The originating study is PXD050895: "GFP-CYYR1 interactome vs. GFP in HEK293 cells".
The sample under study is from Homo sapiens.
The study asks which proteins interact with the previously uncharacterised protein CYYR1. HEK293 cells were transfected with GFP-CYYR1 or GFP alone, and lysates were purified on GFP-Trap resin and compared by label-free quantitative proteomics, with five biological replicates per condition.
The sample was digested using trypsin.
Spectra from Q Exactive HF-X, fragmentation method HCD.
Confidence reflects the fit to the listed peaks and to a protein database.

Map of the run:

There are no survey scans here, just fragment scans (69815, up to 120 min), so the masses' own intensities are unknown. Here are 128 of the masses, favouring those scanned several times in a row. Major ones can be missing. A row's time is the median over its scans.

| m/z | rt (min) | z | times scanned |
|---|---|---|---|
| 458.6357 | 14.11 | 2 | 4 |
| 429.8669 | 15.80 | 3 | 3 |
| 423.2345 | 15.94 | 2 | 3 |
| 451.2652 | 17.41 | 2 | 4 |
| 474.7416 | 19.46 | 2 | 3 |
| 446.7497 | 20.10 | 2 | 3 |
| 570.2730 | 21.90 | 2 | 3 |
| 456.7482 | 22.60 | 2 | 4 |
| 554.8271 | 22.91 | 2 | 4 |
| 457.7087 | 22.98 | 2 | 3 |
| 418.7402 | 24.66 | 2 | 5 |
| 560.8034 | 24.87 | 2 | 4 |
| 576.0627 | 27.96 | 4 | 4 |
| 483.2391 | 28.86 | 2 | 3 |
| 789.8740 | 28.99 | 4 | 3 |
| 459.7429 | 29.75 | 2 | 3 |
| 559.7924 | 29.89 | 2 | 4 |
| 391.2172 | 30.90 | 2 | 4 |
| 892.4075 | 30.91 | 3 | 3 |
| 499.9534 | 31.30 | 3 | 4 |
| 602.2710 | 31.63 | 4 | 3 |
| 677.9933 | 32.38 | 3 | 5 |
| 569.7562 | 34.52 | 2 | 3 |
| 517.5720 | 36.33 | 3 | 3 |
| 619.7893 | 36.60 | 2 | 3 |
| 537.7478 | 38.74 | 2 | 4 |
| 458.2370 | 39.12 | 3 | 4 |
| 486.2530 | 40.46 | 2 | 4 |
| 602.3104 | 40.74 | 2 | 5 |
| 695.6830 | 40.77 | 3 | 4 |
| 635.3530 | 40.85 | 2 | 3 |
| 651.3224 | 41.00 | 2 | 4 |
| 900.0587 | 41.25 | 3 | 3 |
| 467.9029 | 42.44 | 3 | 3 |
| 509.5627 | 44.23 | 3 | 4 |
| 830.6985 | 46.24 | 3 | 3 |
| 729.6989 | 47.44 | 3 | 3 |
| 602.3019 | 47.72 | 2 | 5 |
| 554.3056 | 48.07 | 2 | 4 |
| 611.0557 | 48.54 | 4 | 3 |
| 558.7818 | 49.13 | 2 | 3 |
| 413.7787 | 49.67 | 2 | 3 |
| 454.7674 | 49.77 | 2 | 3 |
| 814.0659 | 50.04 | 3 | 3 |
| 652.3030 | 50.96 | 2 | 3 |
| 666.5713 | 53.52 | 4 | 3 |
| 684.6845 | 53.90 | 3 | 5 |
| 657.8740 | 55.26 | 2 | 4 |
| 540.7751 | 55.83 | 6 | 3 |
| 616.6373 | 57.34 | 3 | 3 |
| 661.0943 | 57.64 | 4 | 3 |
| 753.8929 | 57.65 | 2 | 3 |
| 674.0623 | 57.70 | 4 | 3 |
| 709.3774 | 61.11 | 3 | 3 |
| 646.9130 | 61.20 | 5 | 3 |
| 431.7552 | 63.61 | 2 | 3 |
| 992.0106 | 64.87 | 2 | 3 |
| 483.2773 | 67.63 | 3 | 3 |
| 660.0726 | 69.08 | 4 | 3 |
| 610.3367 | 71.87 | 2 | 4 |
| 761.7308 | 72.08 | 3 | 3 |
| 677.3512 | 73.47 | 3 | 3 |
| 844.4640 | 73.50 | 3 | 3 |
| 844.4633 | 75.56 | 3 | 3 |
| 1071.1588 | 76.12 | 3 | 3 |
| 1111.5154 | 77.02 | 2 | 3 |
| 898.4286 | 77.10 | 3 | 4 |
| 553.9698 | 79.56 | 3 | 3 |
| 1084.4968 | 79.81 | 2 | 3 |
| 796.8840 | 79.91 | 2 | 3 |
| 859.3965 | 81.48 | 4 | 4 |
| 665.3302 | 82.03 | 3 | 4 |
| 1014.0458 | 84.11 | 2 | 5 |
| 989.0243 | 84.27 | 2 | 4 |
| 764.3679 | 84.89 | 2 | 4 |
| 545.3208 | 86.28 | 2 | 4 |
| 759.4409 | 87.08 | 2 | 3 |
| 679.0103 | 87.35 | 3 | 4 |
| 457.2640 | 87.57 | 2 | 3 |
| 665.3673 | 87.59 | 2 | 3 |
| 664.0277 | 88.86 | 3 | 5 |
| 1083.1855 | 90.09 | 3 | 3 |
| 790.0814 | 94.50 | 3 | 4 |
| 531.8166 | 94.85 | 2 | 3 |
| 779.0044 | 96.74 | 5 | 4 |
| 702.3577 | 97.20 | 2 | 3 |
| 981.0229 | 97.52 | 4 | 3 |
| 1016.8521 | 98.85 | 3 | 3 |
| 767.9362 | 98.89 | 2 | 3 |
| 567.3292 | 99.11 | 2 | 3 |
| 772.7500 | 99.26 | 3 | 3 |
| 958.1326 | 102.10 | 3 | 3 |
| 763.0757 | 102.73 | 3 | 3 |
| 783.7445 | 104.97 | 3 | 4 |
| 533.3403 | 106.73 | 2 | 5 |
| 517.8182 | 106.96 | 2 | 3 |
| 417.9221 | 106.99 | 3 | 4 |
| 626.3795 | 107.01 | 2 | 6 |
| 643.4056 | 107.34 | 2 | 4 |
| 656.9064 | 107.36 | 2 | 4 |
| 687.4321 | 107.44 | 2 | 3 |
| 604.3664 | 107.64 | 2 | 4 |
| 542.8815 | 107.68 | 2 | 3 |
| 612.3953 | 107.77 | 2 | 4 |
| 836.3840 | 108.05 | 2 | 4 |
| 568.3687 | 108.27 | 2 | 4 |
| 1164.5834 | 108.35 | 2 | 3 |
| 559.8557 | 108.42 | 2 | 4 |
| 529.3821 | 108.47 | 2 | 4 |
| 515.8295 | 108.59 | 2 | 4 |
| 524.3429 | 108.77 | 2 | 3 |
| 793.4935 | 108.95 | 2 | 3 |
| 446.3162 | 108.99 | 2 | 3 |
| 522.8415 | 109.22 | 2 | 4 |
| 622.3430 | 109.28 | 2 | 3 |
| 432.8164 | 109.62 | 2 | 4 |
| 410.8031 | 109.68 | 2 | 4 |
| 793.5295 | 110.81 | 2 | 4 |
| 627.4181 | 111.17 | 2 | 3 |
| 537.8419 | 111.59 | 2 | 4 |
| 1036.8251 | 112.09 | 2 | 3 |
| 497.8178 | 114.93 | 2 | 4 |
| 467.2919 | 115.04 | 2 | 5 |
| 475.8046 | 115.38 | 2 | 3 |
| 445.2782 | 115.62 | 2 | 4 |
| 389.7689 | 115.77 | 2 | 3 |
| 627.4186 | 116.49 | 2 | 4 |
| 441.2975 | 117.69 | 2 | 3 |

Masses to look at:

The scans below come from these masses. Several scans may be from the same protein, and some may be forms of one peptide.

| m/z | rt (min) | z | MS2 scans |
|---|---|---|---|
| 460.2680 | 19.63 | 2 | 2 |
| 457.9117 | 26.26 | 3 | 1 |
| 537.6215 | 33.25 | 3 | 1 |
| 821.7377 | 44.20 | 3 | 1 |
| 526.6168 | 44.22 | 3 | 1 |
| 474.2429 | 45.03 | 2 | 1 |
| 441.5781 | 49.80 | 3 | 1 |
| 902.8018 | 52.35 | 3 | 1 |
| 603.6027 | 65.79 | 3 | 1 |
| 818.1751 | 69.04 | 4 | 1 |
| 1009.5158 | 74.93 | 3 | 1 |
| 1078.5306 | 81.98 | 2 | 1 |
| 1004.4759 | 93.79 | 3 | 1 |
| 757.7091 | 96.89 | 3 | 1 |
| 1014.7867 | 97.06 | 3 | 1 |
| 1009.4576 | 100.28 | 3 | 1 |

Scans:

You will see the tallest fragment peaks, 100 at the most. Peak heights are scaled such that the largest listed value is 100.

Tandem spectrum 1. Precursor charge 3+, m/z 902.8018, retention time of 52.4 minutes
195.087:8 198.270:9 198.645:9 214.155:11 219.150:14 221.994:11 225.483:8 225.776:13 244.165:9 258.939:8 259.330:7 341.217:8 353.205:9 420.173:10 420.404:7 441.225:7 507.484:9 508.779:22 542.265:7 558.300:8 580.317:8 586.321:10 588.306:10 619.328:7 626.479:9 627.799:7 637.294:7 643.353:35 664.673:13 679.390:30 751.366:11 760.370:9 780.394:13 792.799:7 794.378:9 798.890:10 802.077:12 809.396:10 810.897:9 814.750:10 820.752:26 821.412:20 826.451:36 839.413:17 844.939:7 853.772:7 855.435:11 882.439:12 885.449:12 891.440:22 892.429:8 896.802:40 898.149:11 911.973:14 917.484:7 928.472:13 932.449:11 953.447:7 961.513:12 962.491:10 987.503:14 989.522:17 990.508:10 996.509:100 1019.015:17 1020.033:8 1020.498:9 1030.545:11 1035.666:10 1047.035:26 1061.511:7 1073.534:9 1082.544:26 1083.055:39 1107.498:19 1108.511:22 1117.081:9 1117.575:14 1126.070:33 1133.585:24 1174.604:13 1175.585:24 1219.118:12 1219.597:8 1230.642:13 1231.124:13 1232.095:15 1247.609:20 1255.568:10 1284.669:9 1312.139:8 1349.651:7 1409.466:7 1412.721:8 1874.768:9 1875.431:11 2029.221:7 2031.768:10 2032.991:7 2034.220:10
Ranking:
#1 FVGHTKDVLSVAFSSDNRQIVSGSR, probability 0.90
Protein: Small ribosomal subunit protein RACK1 (RACK1, P63244)
Peaks accounted for: 508.779 -> y9 2+, 855.435 -> y16 2+, 911.973 -> y17 2+, 961.513 -> y18 2+, 1019.015 -> y19 2+, 1083.055 -> y20 2+, 1133.585 -> y21 2+, 1230.642 -> y23 2+, 820.752 -> y23 3+, 853.772 -> y24 3+, 441.225 -> b4, 542.265 -> b5, 619.328 -> b12-NH3 2+, 219.150 -> a2, 896.802 -> precursor-H2O 3+

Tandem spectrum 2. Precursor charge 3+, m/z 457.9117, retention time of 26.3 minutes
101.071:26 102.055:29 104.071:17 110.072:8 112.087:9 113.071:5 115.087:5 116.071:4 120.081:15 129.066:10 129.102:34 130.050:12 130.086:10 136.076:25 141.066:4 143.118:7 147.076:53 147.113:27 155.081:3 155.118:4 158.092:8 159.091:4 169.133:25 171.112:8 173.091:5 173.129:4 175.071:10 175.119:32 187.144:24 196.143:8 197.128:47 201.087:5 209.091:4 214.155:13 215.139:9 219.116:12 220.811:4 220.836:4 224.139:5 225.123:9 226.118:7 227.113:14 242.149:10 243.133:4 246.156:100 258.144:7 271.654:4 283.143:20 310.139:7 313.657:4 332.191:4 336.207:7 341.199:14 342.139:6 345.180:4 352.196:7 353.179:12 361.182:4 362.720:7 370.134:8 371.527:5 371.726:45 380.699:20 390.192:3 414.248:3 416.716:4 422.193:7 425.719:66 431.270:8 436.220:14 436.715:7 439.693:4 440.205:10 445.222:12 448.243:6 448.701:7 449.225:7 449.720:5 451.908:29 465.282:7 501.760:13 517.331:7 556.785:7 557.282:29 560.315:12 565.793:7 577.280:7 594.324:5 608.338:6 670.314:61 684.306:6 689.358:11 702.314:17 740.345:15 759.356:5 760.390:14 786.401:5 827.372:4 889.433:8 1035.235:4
Ranking:
#1 QLQLEAEEQRK, probability 0.99
Protein: Leucine-rich repeat-containing protein 47 (LRRC47, Q8N1G4)
Peaks accounted for: 147.113 -> y1, 431.270 -> y3, 560.315 -> y4, 689.358 -> y5, 345.180 -> y5 2+, 760.390 -> y6, 380.699 -> y6 2+, 889.433 -> y7, 445.222 -> y7 2+, 501.760 -> y8 2+, 565.793 -> y9 2+, 242.149 -> b2, 129.102 -> y1-H2O, 130.086 -> y1-NH3, 414.248 -> y3-NH3, 271.654 -> y4-H2O 2+, 436.220 -> y7-H2O 2+, 436.715 -> y7-NH3 2+, 556.785 -> y9-H2O 2+, 557.282 -> y9-NH3 2+, 224.139 -> b2-H2O, 225.123 -> b2-NH3, 352.196 -> b3-H2O, 353.179 -> b3-NH3, 465.282 -> b4-H2O, 594.324 -> b5-H2O, 101.071 -> a1, 214.155 -> a2, 451.908 -> precursor-H2O 3+, 102.055 -> immonium E, 112.087 -> immonium R-NH3

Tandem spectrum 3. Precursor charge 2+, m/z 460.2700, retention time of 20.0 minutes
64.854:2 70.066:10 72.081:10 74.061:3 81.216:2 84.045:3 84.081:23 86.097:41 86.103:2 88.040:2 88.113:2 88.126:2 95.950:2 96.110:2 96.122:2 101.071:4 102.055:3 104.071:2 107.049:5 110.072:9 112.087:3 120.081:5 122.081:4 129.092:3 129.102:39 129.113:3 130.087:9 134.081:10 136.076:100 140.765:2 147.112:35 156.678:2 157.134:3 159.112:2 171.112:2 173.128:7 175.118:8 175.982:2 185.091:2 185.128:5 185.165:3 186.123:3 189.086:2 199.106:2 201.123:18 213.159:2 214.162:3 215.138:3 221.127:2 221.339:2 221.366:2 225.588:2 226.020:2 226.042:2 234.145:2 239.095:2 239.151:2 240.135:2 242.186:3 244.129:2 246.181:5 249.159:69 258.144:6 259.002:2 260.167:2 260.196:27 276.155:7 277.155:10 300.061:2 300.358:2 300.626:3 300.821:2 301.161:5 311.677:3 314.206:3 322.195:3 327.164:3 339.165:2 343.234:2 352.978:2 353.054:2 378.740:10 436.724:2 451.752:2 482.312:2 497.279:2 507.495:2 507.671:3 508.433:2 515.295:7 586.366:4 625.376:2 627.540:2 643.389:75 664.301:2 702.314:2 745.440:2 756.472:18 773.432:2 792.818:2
Ranking:
#1 YLGSRPVK, probability 0.98
Protein: Splicing factor 3B subunit 3 (SF3B3, Q15393)
Peaks accounted for: 147.112 -> y1, 246.181 -> y2, 343.234 -> y3, 586.366 -> y5, 643.389 -> y6, 322.195 -> y6 2+, 756.472 -> y7, 378.740 -> y7 2+, 277.155 -> b2, 773.432 -> b7, 129.102 -> y1-H2O, 130.087 -> y1-NH3, 482.312 -> y4-NH3, 625.376 -> y6-H2O, 249.159 -> a2, 745.440 -> a7, 171.112 -> internal-LG, 240.135 -> internal-LGS-H2O, 258.144 -> internal-LGS, 301.161 -> internal-GSR, 70.066 -> immonium P, 72.081 -> immonium V, 84.081 -> immonium K-NH3, 86.097 -> immonium L/I, 112.087 -> immonium R-NH3, 129.113 -> immonium R, 136.076 -> immonium Y

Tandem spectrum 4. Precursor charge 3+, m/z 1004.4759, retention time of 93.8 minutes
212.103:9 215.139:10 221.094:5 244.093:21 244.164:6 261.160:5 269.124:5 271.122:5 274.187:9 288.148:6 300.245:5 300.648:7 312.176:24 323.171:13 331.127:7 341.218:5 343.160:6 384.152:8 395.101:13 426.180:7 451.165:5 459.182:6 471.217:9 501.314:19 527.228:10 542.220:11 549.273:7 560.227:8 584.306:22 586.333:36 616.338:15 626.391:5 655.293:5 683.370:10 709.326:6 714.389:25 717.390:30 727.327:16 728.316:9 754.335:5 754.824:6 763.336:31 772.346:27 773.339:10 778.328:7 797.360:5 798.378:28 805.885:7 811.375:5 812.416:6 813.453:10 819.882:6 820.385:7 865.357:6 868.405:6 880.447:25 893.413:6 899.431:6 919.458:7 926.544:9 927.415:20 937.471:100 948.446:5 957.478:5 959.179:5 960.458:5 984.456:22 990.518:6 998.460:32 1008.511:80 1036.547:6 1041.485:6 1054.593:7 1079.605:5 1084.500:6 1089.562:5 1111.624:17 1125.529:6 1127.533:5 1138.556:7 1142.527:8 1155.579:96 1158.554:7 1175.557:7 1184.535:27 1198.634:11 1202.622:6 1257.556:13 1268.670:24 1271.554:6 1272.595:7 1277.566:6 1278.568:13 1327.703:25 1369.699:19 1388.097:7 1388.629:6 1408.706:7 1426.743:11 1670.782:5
Ranking:
#1 AEPPQCTSLAWSADGQTLFAGYTDNLVR, probability 0.99
Protein: Small ribosomal subunit protein RACK1 (RACK1, P63244)
Peaks accounted for: 274.187 -> y2, 501.314 -> y4, 616.338 -> y5, 717.390 -> y6, 880.447 -> y7, 937.471 -> y8, 1008.511 -> y9, 1155.579 -> y10, 1268.670 -> y11, 1369.699 -> y12, 927.415 -> b9, 998.460 -> b10, 1184.535 -> b11, 1271.554 -> b12, 919.458 -> y8-H2O, 1138.556 -> y10-NH3, 899.431 -> a9, 244.093 -> internal-ADG, 323.171 -> internal-PPQ, 331.127 -> internal-TDN, 343.160 -> internal-DNL, 426.180 -> internal-PPQC, 527.228 -> internal-PPQCT

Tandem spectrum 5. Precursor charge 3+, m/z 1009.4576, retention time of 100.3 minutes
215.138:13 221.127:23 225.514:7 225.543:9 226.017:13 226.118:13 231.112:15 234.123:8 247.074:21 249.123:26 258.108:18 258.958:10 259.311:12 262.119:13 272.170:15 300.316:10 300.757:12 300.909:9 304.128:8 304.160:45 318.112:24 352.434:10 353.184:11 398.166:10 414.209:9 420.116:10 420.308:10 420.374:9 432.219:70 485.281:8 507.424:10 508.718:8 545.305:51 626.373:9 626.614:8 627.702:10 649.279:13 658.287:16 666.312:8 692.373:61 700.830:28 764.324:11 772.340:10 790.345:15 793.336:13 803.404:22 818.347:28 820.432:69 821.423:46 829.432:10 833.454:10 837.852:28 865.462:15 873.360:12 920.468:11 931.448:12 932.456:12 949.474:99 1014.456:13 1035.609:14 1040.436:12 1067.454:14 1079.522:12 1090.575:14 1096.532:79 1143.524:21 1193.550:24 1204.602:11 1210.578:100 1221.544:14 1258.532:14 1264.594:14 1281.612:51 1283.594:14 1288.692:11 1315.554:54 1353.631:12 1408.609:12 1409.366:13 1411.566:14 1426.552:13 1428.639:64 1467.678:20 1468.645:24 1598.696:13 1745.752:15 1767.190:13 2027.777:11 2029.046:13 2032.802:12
Ranking:
#1 FTLDCTHPVEDGIMDAANFEQFLQER, probability 0.99
Protein: Large ribosomal subunit protein eL22 (RPL22, P35268)
Peaks accounted for: 304.160 -> y2, 432.219 -> y3, 545.305 -> y4, 692.373 -> y5, 820.432 -> y6, 949.474 -> y7, 1096.532 -> y8, 1210.578 -> y9, 1281.612 -> y10, 1467.678 -> y12, 1598.696 -> y13, 249.123 -> b2, 818.347 -> b7, 1014.456 -> b9, 1143.524 -> b10, 1258.532 -> b11, 1315.554 -> b12, 658.287 -> b12 2+, 1428.639 -> b13, 837.852 -> b15 2+, 1745.752 -> b16, 414.209 -> y3-H2O, 803.404 -> y6-NH3, 931.448 -> y7-H2O, 932.456 -> y7-NH3, 1079.522 -> y8-NH3, 1193.550 -> y9-NH3, 1264.594 -> y10-NH3, 231.112 -> b2-H2O, 649.279 -> b12-H2O 2+, 221.127 -> a2, 215.138 -> internal-TL, 234.123 -> internal-NF-CO, 247.074 -> internal-MD, 258.108 -> internal-EQ, 262.119 -> internal-NF, 318.112 -> internal-MDA

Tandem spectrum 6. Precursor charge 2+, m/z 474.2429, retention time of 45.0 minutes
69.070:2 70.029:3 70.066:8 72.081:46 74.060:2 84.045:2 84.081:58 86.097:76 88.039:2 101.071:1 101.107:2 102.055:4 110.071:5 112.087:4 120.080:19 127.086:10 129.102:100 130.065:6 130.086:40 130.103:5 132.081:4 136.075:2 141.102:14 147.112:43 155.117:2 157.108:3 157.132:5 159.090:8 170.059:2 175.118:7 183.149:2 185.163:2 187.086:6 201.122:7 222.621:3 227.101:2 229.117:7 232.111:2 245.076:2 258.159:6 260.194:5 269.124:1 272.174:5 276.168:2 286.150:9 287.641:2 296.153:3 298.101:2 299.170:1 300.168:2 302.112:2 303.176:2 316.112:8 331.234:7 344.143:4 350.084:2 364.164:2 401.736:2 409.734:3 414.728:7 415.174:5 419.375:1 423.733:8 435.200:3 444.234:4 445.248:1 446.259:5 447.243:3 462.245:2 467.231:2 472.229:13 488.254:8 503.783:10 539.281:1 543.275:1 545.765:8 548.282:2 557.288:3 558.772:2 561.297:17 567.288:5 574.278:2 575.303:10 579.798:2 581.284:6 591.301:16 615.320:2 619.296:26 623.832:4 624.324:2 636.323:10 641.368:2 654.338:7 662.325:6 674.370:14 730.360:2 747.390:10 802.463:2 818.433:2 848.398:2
Ranking:
#1 VWNLANCK, probability 0.99
Protein: Small ribosomal subunit protein RACK1 (RACK1, P63244)
Peaks accounted for: 147.112 -> y1, 364.164 -> y3, 435.200 -> y4, 548.282 -> y5, 662.325 -> y6, 848.398 -> y7, 286.150 -> b2, 129.102 -> y1-H2O, 130.086 -> y1-NH3, 232.111 -> y2-H2O, 567.288 -> b5-NH3, 258.159 -> a2, 299.170 -> internal-NLA, 72.081 -> immonium V, 84.081 -> immonium K-NH3, 86.097 -> immonium L/I, 101.107 -> immonium K, 159.090 -> immonium W, 130.103 -> y1-H2O 13C
Probable co-eluting peptide: REWFKVEDAIK, charge 3, m/z 474.26; its peaks: 260.194 -> y2, 331.234 -> y3, 446.259 -> y4, 472.229 -> b3, 575.303 -> y5, 619.296 -> b4, 674.370 -> y6, 747.390 -> b5, 802.463 -> y7

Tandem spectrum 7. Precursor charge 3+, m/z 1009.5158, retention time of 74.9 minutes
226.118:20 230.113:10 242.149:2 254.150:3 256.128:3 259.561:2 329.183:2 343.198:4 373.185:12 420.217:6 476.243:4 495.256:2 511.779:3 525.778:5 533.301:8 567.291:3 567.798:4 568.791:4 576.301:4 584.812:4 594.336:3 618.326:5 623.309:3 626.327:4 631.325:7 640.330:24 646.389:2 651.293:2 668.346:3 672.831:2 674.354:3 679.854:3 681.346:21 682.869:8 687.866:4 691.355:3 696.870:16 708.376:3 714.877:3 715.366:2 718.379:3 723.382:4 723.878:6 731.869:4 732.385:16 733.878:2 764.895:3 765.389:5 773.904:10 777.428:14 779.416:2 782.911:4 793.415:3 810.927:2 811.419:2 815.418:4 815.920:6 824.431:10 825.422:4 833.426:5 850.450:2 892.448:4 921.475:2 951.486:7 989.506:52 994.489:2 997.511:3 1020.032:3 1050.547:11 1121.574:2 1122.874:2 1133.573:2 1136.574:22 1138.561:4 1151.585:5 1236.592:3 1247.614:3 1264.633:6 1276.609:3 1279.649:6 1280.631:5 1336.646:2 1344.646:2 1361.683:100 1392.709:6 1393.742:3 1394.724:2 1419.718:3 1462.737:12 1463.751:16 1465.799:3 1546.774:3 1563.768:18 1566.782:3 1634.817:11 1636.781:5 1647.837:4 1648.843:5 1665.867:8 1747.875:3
Ranking:
#1 GTLKGHNGWVTQIATTPQFPDMILSASR, probability 0.90
Protein: Small ribosomal subunit protein RACK1 (RACK1, P63244)
Peaks accounted for: 420.217 -> y4, 533.301 -> y5, 646.389 -> y6, 777.428 -> y7, 892.448 -> y8, 989.506 -> y9, 495.256 -> y9 2+, 1136.574 -> y10, 568.791 -> y10 2+, 1264.633 -> y11, 1361.683 -> y12, 681.346 -> y12 2+, 1462.737 -> y13, 731.869 -> y13 2+, 1563.768 -> y14, 1634.817 -> y15, 1747.875 -> y16, 594.336 -> b6, 708.376 -> b7, 765.389 -> b8, 951.486 -> b9, 476.243 -> b9 2+, 1050.547 -> b10, 525.778 -> b10 2+, 1151.585 -> b11, 576.301 -> b11 2+, 1279.649 -> b12, 640.330 -> b12 2+, 696.870 -> b13 2+, 1463.751 -> b14, 732.385 -> b14 2+, 782.911 -> b15 2+, 1665.867 -> b16, 833.426 -> b16 2+, 1247.614 -> b23 2+, 1344.646 -> y12-NH3, 672.831 -> y12-NH3 2+, 1546.774 -> y14-NH3, 254.150 -> b3-H2O, 691.355 -> b7-NH3, 1133.573 -> b11-H2O, 567.291 -> b11-H2O 2+, 631.325 -> b12-H2O 2+, 687.866 -> b13-H2O 2+, 723.382 -> b14-H2O 2+, 723.878 -> b14-NH3 2+, 773.904 -> b15-H2O 2+, 1647.837 -> b16-H2O, 1648.843 -> b16-NH3, 824.431 -> b16-H2O 2+, 226.118 -> internal-PQ, 230.113 -> internal-TQ, 242.149 -> internal-QI, 329.183 -> internal-VTQ, 343.198 -> internal-TQI, 373.185 -> internal-PQF

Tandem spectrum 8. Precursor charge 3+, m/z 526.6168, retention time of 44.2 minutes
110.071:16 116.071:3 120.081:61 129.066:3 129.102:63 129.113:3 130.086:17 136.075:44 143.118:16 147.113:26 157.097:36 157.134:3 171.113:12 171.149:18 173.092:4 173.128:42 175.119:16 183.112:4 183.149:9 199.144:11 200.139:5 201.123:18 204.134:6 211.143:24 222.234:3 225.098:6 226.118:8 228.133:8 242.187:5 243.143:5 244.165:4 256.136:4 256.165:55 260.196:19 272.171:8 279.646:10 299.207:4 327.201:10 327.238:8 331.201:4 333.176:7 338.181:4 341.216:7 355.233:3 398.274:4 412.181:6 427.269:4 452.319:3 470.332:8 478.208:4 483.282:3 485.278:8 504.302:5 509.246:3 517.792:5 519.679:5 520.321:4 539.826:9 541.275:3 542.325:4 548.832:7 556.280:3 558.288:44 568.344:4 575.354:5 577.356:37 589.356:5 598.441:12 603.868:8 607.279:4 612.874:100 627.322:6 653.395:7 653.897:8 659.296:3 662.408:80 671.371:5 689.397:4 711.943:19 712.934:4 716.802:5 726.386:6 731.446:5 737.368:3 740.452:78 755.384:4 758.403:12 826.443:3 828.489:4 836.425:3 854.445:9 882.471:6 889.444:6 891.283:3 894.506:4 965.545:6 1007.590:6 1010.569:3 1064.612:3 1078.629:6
Ranking:
#1 GIKQVYMSLPQGEK, probability 0.99
Protein: Glutamine synthetase (GLUL, P15104)
Peaks accounted for: 147.113 -> y1, 333.176 -> y3, 558.288 -> y5, 279.646 -> y5 2+, 671.371 -> y6, 758.403 -> y7, 889.444 -> y8, 171.113 -> b2, 299.207 -> b3, 427.269 -> b4, 689.397 -> b6, 129.102 -> y1-H2O, 130.086 -> y1-NH3, 143.118 -> a2, 136.075 -> immonium Y

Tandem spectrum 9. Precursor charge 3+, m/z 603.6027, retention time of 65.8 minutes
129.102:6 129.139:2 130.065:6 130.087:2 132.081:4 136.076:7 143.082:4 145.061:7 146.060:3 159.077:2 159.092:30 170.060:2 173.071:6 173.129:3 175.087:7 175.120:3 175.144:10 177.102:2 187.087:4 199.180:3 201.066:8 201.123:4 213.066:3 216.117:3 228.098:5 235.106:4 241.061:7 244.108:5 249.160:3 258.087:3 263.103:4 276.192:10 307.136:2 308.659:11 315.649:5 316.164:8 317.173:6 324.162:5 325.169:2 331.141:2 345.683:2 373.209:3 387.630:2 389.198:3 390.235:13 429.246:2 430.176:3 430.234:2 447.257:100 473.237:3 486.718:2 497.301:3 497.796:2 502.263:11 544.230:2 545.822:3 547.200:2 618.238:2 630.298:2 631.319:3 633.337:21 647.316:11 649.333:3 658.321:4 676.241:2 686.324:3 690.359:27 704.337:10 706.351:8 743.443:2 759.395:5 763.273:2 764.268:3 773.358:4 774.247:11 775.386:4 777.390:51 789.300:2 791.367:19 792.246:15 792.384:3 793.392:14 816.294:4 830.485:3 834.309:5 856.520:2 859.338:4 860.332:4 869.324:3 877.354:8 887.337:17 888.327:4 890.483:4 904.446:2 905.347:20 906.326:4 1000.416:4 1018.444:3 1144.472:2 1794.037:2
Ranking: no reliable match

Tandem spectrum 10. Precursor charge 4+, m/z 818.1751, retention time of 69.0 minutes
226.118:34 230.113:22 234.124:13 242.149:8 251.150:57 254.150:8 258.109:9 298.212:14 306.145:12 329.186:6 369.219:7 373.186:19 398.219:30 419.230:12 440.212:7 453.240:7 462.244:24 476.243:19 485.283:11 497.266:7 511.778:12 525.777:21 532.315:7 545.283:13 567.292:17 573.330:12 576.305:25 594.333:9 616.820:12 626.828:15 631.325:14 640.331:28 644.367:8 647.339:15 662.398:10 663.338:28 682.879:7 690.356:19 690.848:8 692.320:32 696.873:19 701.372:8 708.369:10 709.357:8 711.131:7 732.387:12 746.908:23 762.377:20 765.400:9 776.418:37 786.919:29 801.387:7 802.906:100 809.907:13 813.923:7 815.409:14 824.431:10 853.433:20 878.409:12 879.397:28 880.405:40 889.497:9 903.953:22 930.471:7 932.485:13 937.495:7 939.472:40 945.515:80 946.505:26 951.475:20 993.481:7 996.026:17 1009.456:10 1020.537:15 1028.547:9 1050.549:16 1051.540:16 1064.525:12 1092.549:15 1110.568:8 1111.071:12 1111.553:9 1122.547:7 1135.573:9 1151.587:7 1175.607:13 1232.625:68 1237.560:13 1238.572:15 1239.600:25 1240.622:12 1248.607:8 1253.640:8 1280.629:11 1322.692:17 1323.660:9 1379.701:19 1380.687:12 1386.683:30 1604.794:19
Relative to scan 7, this peptide measures about 243.15 Da heavier. Recurring here: scan 7's b9, b9 2+, b10, b10 2+, b11, b12 2+, b13 2+ and b14 2+. Shifted by that mass, divided by the ion's charge: that scan's y8 to 1135.573 (y10 here), y9 to 1232.625 (y11 here), y9 2+ to 616.820 (y11 2+ here), y10 to 1379.701 (y12 here), y10 2+ to 690.356 (y12 2+ here).
Ranking:
#1 GTLKGHNGWVTQIATTPQFPDMILSASRDK, probability 0.99
Protein: Small ribosomal subunit protein RACK1 (RACK1, P63244)
Peaks accounted for: 576.305 -> y5, 663.338 -> y6, 776.418 -> y7, 889.497 -> y8, 1020.537 -> y9, 1135.573 -> y10, 1232.625 -> y11, 616.820 -> y11 2+, 1379.701 -> y12, 690.356 -> y12 2+, 1604.794 -> y14, 802.906 -> y14 2+, 853.433 -> y15 2+, 903.953 -> y16 2+, 939.472 -> y17 2+, 996.026 -> y18 2+, 1110.568 -> y20 2+, 594.333 -> b6, 708.369 -> b7, 765.400 -> b8, 951.475 -> b9, 476.243 -> b9 2+, 1050.549 -> b10, 525.777 -> b10 2+, 1151.587 -> b11, 640.331 -> b12 2+, 696.873 -> b13 2+, 732.387 -> b14 2+, 930.471 -> y17-H2O 2+, 1051.540 -> y19-NH3 2+, 254.150 -> b3-H2O, 567.292 -> b11-H2O 2+, 631.325 -> b12-H2O 2+, 824.431 -> b16-H2O 2+, 937.495 -> b18-NH3 2+, 813.923 -> precursor-NH3 4+, 226.118 -> internal-PQ, 230.113 -> internal-TQ, 242.149 -> internal-QI, 373.186 -> internal-PQF, 1111.071 -> y20 2+ 13C

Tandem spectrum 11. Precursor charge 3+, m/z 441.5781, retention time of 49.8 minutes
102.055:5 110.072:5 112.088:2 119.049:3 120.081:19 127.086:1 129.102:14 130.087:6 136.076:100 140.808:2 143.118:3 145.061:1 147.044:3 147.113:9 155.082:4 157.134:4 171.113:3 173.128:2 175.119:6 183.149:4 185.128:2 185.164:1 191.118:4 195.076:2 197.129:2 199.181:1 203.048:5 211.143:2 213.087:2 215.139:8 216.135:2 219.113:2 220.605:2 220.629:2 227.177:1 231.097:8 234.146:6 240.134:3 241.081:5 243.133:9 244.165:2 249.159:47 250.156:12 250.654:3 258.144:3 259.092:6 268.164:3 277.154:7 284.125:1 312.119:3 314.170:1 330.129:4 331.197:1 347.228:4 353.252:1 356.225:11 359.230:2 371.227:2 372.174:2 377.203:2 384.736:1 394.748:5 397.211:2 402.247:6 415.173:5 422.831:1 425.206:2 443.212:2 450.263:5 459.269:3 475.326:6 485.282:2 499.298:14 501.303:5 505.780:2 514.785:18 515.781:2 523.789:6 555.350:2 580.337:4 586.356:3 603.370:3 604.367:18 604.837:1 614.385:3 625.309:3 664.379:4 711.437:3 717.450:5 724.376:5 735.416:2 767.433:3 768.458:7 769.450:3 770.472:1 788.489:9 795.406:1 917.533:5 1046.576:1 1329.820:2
Ranking:
#1 YIEEAIEKLSK, probability 0.99
Protein: Glutamine synthetase (GLUL, P15104)
Peaks accounted for: 147.113 -> y1, 234.146 -> y2, 347.228 -> y3, 475.326 -> y4, 604.367 -> y5, 717.450 -> y6, 359.230 -> y6 2+, 788.489 -> y7, 394.748 -> y7 2+, 917.533 -> y8, 459.269 -> y8 2+, 1046.576 -> y9, 523.789 -> y9 2+, 580.337 -> y10 2+, 277.154 -> b2, 129.102 -> y1-H2O, 130.087 -> y1-NH3, 216.135 -> y2-H2O, 586.356 -> y5-H2O, 770.472 -> y7-H2O, 450.263 -> y8-H2O 2+, 514.785 -> y9-H2O 2+, 249.159 -> a2, 157.134 -> internal-AI-CO, 185.128 -> internal-AI, 215.139 -> internal-IE-CO, 231.097 -> internal-EE-CO, 240.134 -> internal-EK-H2O, 241.081 -> internal-EE-H2O, 243.133 -> internal-IE, 258.144 -> internal-EK, 259.092 -> internal-EE, 312.119 -> internal-EEA-H2O, 314.170 -> internal-EAI, 330.129 -> internal-EEA, 371.227 -> internal-IEK, 443.212 -> internal-IEEA, 102.055 -> immonium E, 136.076 -> immonium Y

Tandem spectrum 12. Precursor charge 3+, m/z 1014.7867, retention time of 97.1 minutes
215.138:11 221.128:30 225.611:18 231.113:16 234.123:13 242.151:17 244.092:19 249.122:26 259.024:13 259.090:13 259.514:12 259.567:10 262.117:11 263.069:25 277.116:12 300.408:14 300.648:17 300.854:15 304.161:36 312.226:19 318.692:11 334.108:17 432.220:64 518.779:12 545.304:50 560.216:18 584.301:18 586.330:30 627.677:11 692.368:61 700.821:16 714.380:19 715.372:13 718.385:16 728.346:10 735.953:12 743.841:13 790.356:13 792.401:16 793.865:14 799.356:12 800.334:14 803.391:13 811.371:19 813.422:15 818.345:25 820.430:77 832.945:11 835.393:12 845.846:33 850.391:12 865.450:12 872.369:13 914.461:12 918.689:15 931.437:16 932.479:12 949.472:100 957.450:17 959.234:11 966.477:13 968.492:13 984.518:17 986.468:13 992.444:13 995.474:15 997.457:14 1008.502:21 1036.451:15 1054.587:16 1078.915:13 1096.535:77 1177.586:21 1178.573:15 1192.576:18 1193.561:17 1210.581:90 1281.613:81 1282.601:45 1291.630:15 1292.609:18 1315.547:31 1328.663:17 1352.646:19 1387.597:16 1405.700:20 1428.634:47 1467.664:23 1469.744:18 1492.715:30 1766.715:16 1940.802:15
Relative to scan 5, this peptide measures about 15.99 Da heavier. Shared peaks include that scan's y4, y5, y6, y7, y8, y9, y10 and y12. Shifted by that mass, divided by the ion's charge: that scan's b15 2+ to 845.846.
Ranking:
#1 FTLDCTHPVEDGIM(+15.99)DAANFEQFLQER, probability 0.99
Protein: Large ribosomal subunit protein eL22 (RPL22, P35268)
Peaks accounted for: 304.161 -> y2, 432.220 -> y3, 545.304 -> y4, 692.368 -> y5, 820.430 -> y6, 949.472 -> y7, 1096.535 -> y8, 1210.581 -> y9, 1281.613 -> y10, 1352.646 -> y11, 1467.664 -> y12, 249.122 -> b2, 818.345 -> b7, 1315.547 -> b12, 1428.634 -> b13, 845.846 -> b15 2+, 803.391 -> y6-NH3, 1192.576 -> y9-H2O, 1193.561 -> y9-NH3, 799.356 -> y13-NH3 2+, 231.113 -> b2-H2O, 800.334 -> b7-H2O, 872.369 -> b16-H2O 2+, 221.128 -> a2, 215.138 -> internal-TL, 234.123 -> internal-NF-CO, 242.151 -> internal-LQ, 262.117 -> internal-NF, 263.069 -> internal-M(+15.99)D, 277.116 -> internal-FE

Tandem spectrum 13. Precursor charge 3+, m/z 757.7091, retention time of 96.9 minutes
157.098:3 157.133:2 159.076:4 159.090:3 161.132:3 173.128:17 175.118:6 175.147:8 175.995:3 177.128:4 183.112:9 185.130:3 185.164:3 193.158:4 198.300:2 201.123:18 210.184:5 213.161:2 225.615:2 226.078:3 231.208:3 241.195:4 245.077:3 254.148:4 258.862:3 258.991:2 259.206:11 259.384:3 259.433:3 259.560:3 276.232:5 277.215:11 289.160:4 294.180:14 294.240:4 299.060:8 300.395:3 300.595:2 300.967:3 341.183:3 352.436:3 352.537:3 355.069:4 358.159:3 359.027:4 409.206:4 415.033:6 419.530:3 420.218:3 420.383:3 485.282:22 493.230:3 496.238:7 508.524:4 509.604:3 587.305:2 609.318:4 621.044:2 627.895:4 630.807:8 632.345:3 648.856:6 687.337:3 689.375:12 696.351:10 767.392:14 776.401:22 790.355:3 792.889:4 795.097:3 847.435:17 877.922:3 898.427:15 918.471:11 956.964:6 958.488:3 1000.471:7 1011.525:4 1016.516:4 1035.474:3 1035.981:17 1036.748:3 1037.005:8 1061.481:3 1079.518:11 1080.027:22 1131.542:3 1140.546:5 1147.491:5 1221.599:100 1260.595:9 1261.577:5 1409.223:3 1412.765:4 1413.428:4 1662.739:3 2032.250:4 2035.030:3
Ranking:
#1 ISASSATRELDELMASLSDFK, probability 0.99
Protein: Paxillin (PXN, P49023)
Peaks accounted for: 294.180 -> y2, 409.206 -> y3, 496.238 -> y4, 609.318 -> y5, 696.351 -> y6, 767.392 -> y7, 898.427 -> y8, 1011.525 -> y9, 1140.546 -> y10, 877.922 -> y15 2+, 956.964 -> y17 2+, 1000.471 -> y18 2+, 1035.981 -> y19 2+, 1079.518 -> y20 2+, 201.123 -> b2, 1016.516 -> b10, 1131.542 -> b11, 1260.595 -> b12, 630.807 -> b12 2+, 687.337 -> b13 2+, 183.112 -> b2-H2O, 254.148 -> b3-H2O, 341.183 -> b4-H2O, 173.128 -> a2, 358.159 -> internal-ELD, 1080.027 -> y20 2+ 13C

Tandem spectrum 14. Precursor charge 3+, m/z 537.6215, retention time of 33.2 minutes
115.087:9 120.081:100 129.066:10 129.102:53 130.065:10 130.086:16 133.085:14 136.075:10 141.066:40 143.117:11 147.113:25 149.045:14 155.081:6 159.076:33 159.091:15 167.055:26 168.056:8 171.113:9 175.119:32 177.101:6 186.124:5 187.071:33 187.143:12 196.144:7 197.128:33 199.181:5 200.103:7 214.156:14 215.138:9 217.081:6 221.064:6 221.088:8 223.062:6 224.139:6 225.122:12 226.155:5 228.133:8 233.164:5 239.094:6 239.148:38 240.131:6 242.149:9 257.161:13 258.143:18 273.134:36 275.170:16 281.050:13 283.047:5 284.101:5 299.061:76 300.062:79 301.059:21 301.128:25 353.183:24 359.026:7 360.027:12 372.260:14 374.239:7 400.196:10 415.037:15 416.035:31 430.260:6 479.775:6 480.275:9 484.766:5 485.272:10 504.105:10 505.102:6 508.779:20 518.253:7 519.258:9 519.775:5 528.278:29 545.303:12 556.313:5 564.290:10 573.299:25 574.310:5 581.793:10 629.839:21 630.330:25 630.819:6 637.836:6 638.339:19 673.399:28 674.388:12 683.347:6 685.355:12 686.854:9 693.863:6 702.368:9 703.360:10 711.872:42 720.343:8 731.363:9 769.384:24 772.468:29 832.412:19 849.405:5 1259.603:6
Ranking:
#1 (-17.03)-QLQLEAEEQRKQK, probability 0.90
Protein: Leucine-rich repeat-containing protein 47 (LRRC47, Q8N1G4)
Peaks accounted for: 147.113 -> y1, 275.170 -> y2, 508.779 -> y8 2+, 573.299 -> y9 2+, 629.839 -> y10 2+, 693.863 -> y11 2+, 225.122 -> b2, 353.183 -> b3, 129.102 -> y1-H2O, 130.086 -> y1-NH3, 257.161 -> y2-H2O, 258.143 -> y2-NH3, 564.290 -> y9-H2O 2+, 685.355 -> y11-NH3 2+, 197.128 -> a2

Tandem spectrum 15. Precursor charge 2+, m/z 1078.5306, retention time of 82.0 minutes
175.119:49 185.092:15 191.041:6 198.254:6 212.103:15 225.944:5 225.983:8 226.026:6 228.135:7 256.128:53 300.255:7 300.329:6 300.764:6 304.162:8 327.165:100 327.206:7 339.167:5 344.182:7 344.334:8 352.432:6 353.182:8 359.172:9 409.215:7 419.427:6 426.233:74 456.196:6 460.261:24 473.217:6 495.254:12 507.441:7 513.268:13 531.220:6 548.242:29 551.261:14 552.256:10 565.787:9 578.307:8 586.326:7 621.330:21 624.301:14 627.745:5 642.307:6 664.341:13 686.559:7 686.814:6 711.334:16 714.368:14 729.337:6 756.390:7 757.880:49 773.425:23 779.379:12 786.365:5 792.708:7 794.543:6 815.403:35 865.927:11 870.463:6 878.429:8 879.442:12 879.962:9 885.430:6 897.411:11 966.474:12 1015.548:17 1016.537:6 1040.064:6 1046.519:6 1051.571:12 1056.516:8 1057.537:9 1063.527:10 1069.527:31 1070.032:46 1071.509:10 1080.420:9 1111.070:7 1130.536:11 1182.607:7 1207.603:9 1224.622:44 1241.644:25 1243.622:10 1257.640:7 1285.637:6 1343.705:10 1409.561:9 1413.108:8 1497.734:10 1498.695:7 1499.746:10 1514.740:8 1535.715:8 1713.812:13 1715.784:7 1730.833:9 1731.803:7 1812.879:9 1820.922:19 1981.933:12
Ranking:
#1 (+42.01)-AAAAVSESWPELELAERER, probability 0.99
Protein: Leucine-rich repeat-containing protein 47 (LRRC47, Q8N1G4)
Peaks accounted for: 175.119 -> y1, 304.162 -> y2, 460.261 -> y3, 773.425 -> y6, 1015.548 -> y8, 1241.644 -> y10, 621.330 -> y10 2+, 714.368 -> y11 2+, 1514.740 -> y12, 757.880 -> y12 2+, 1730.833 -> y14, 865.927 -> y14 2+, 185.092 -> b2, 256.128 -> b3, 327.165 -> b4, 426.233 -> b5, 513.268 -> b6, 642.307 -> b7, 729.337 -> b8, 1981.933 -> b18, 756.390 -> y6-NH3, 885.430 -> y7-NH3, 1224.622 -> y10-NH3, 1497.734 -> y12-NH3, 1713.812 -> y14-NH3, 1812.879 -> y15-NH3, 495.254 -> b6-H2O, 624.301 -> b7-H2O, 711.334 -> b8-H2O, 897.411 -> b9-H2O, 228.135 -> a3, 1069.527 -> precursor-H2O 2+, 1070.032 -> precursor-NH3 2+

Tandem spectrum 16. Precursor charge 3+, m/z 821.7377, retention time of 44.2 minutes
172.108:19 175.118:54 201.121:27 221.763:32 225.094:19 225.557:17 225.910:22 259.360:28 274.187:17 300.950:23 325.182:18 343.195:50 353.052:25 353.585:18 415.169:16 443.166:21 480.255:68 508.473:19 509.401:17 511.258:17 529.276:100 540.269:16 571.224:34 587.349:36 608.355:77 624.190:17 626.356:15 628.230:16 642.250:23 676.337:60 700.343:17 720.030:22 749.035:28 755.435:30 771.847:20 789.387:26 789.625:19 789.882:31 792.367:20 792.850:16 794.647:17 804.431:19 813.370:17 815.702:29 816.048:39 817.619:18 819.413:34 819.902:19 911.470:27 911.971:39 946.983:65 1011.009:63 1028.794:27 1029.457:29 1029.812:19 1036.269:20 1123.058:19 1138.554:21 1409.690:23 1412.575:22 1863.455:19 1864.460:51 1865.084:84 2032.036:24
Ranking:
#1 SMSHQAAIASQRFEGTTSLGEVR, probability 0.90
Protein: Vacuolar protein sorting-associated protein 26B (VPS26B, Q4G0F5)
Peaks accounted for: 175.118 -> y1, 274.187 -> y2, 676.337 -> y12 2+, 819.413 -> y15 2+, 911.470 -> y17 2+, 946.983 -> y18 2+, 1011.009 -> y19 2+, 720.030 -> y20 3+, 1123.058 -> y21 2+, 443.166 -> b4, 571.224 -> b5, 642.250 -> b6, 792.367 -> b15-H2O 2+, 792.850 -> b15-NH3 2+, 415.169 -> a4, 816.048 -> precursor-NH3 3+, 911.971 -> y17 2+ 13C

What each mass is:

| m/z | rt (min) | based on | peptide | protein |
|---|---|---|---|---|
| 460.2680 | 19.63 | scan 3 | YLGSRPVK | SF3B3 |
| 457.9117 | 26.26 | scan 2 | QLQLEAEEQRK | LRRC47 |
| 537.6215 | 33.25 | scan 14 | (-17.03)-QLQLEAEEQRKQK | LRRC47 |
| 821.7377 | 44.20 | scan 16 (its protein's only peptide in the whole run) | SMSHQAAIASQRFEGTTSLGEVR | VPS26B (rests on one peptide) |
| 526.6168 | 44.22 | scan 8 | GIKQVYMSLPQGEK | GLUL |
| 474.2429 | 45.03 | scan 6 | VWNLANCK | RACK1 |
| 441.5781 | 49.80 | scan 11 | YIEEAIEKLSK | GLUL |
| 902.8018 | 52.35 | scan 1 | FVGHTKDVLSVAFSSDNRQIVSGSR | RACK1 |
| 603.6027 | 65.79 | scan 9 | unknown | - |
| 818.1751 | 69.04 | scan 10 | GTLKGHNGWVTQIATTPQFPDMILSASRDK | RACK1 |
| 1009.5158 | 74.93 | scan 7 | GTLKGHNGWVTQIATTPQFPDMILSASR | RACK1 |
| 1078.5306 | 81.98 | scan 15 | (+42.01)-AAAAVSESWPELELAERER | LRRC47 |
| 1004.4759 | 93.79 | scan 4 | AEPPQCTSLAWSADGQTLFAGYTDNLVR | RACK1 |
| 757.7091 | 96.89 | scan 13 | ISASSATRELDELMASLSDFK | PXN |
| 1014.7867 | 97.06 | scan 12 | FTLDCTHPVEDGIM(+15.99)DAANFEQFLQER | RPL22 |
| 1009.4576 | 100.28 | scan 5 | FTLDCTHPVEDGIMDAANFEQFLQER | RPL22 |

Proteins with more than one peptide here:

- Scans 1, 4, 6, 7 and 10: 5 peptides of Small ribosomal subunit protein RACK1 (RACK1, P63244). These scans cover residues 9-38, 101-125, 176-183 and 281-308 of its 317 residues.
- Scans 2, 14 and 15: 3 peptides of Leucine-rich repeat-containing protein 47 (LRRC47, Q8N1G4). These scans cover residues 2-20 and 415-427 of its 583 residues.
- Scans 8 and 11: 2 peptides of Glutamine synthetase (GLUL, P15104). These scans cover residues 12-25 and 269-279 of its 373 residues.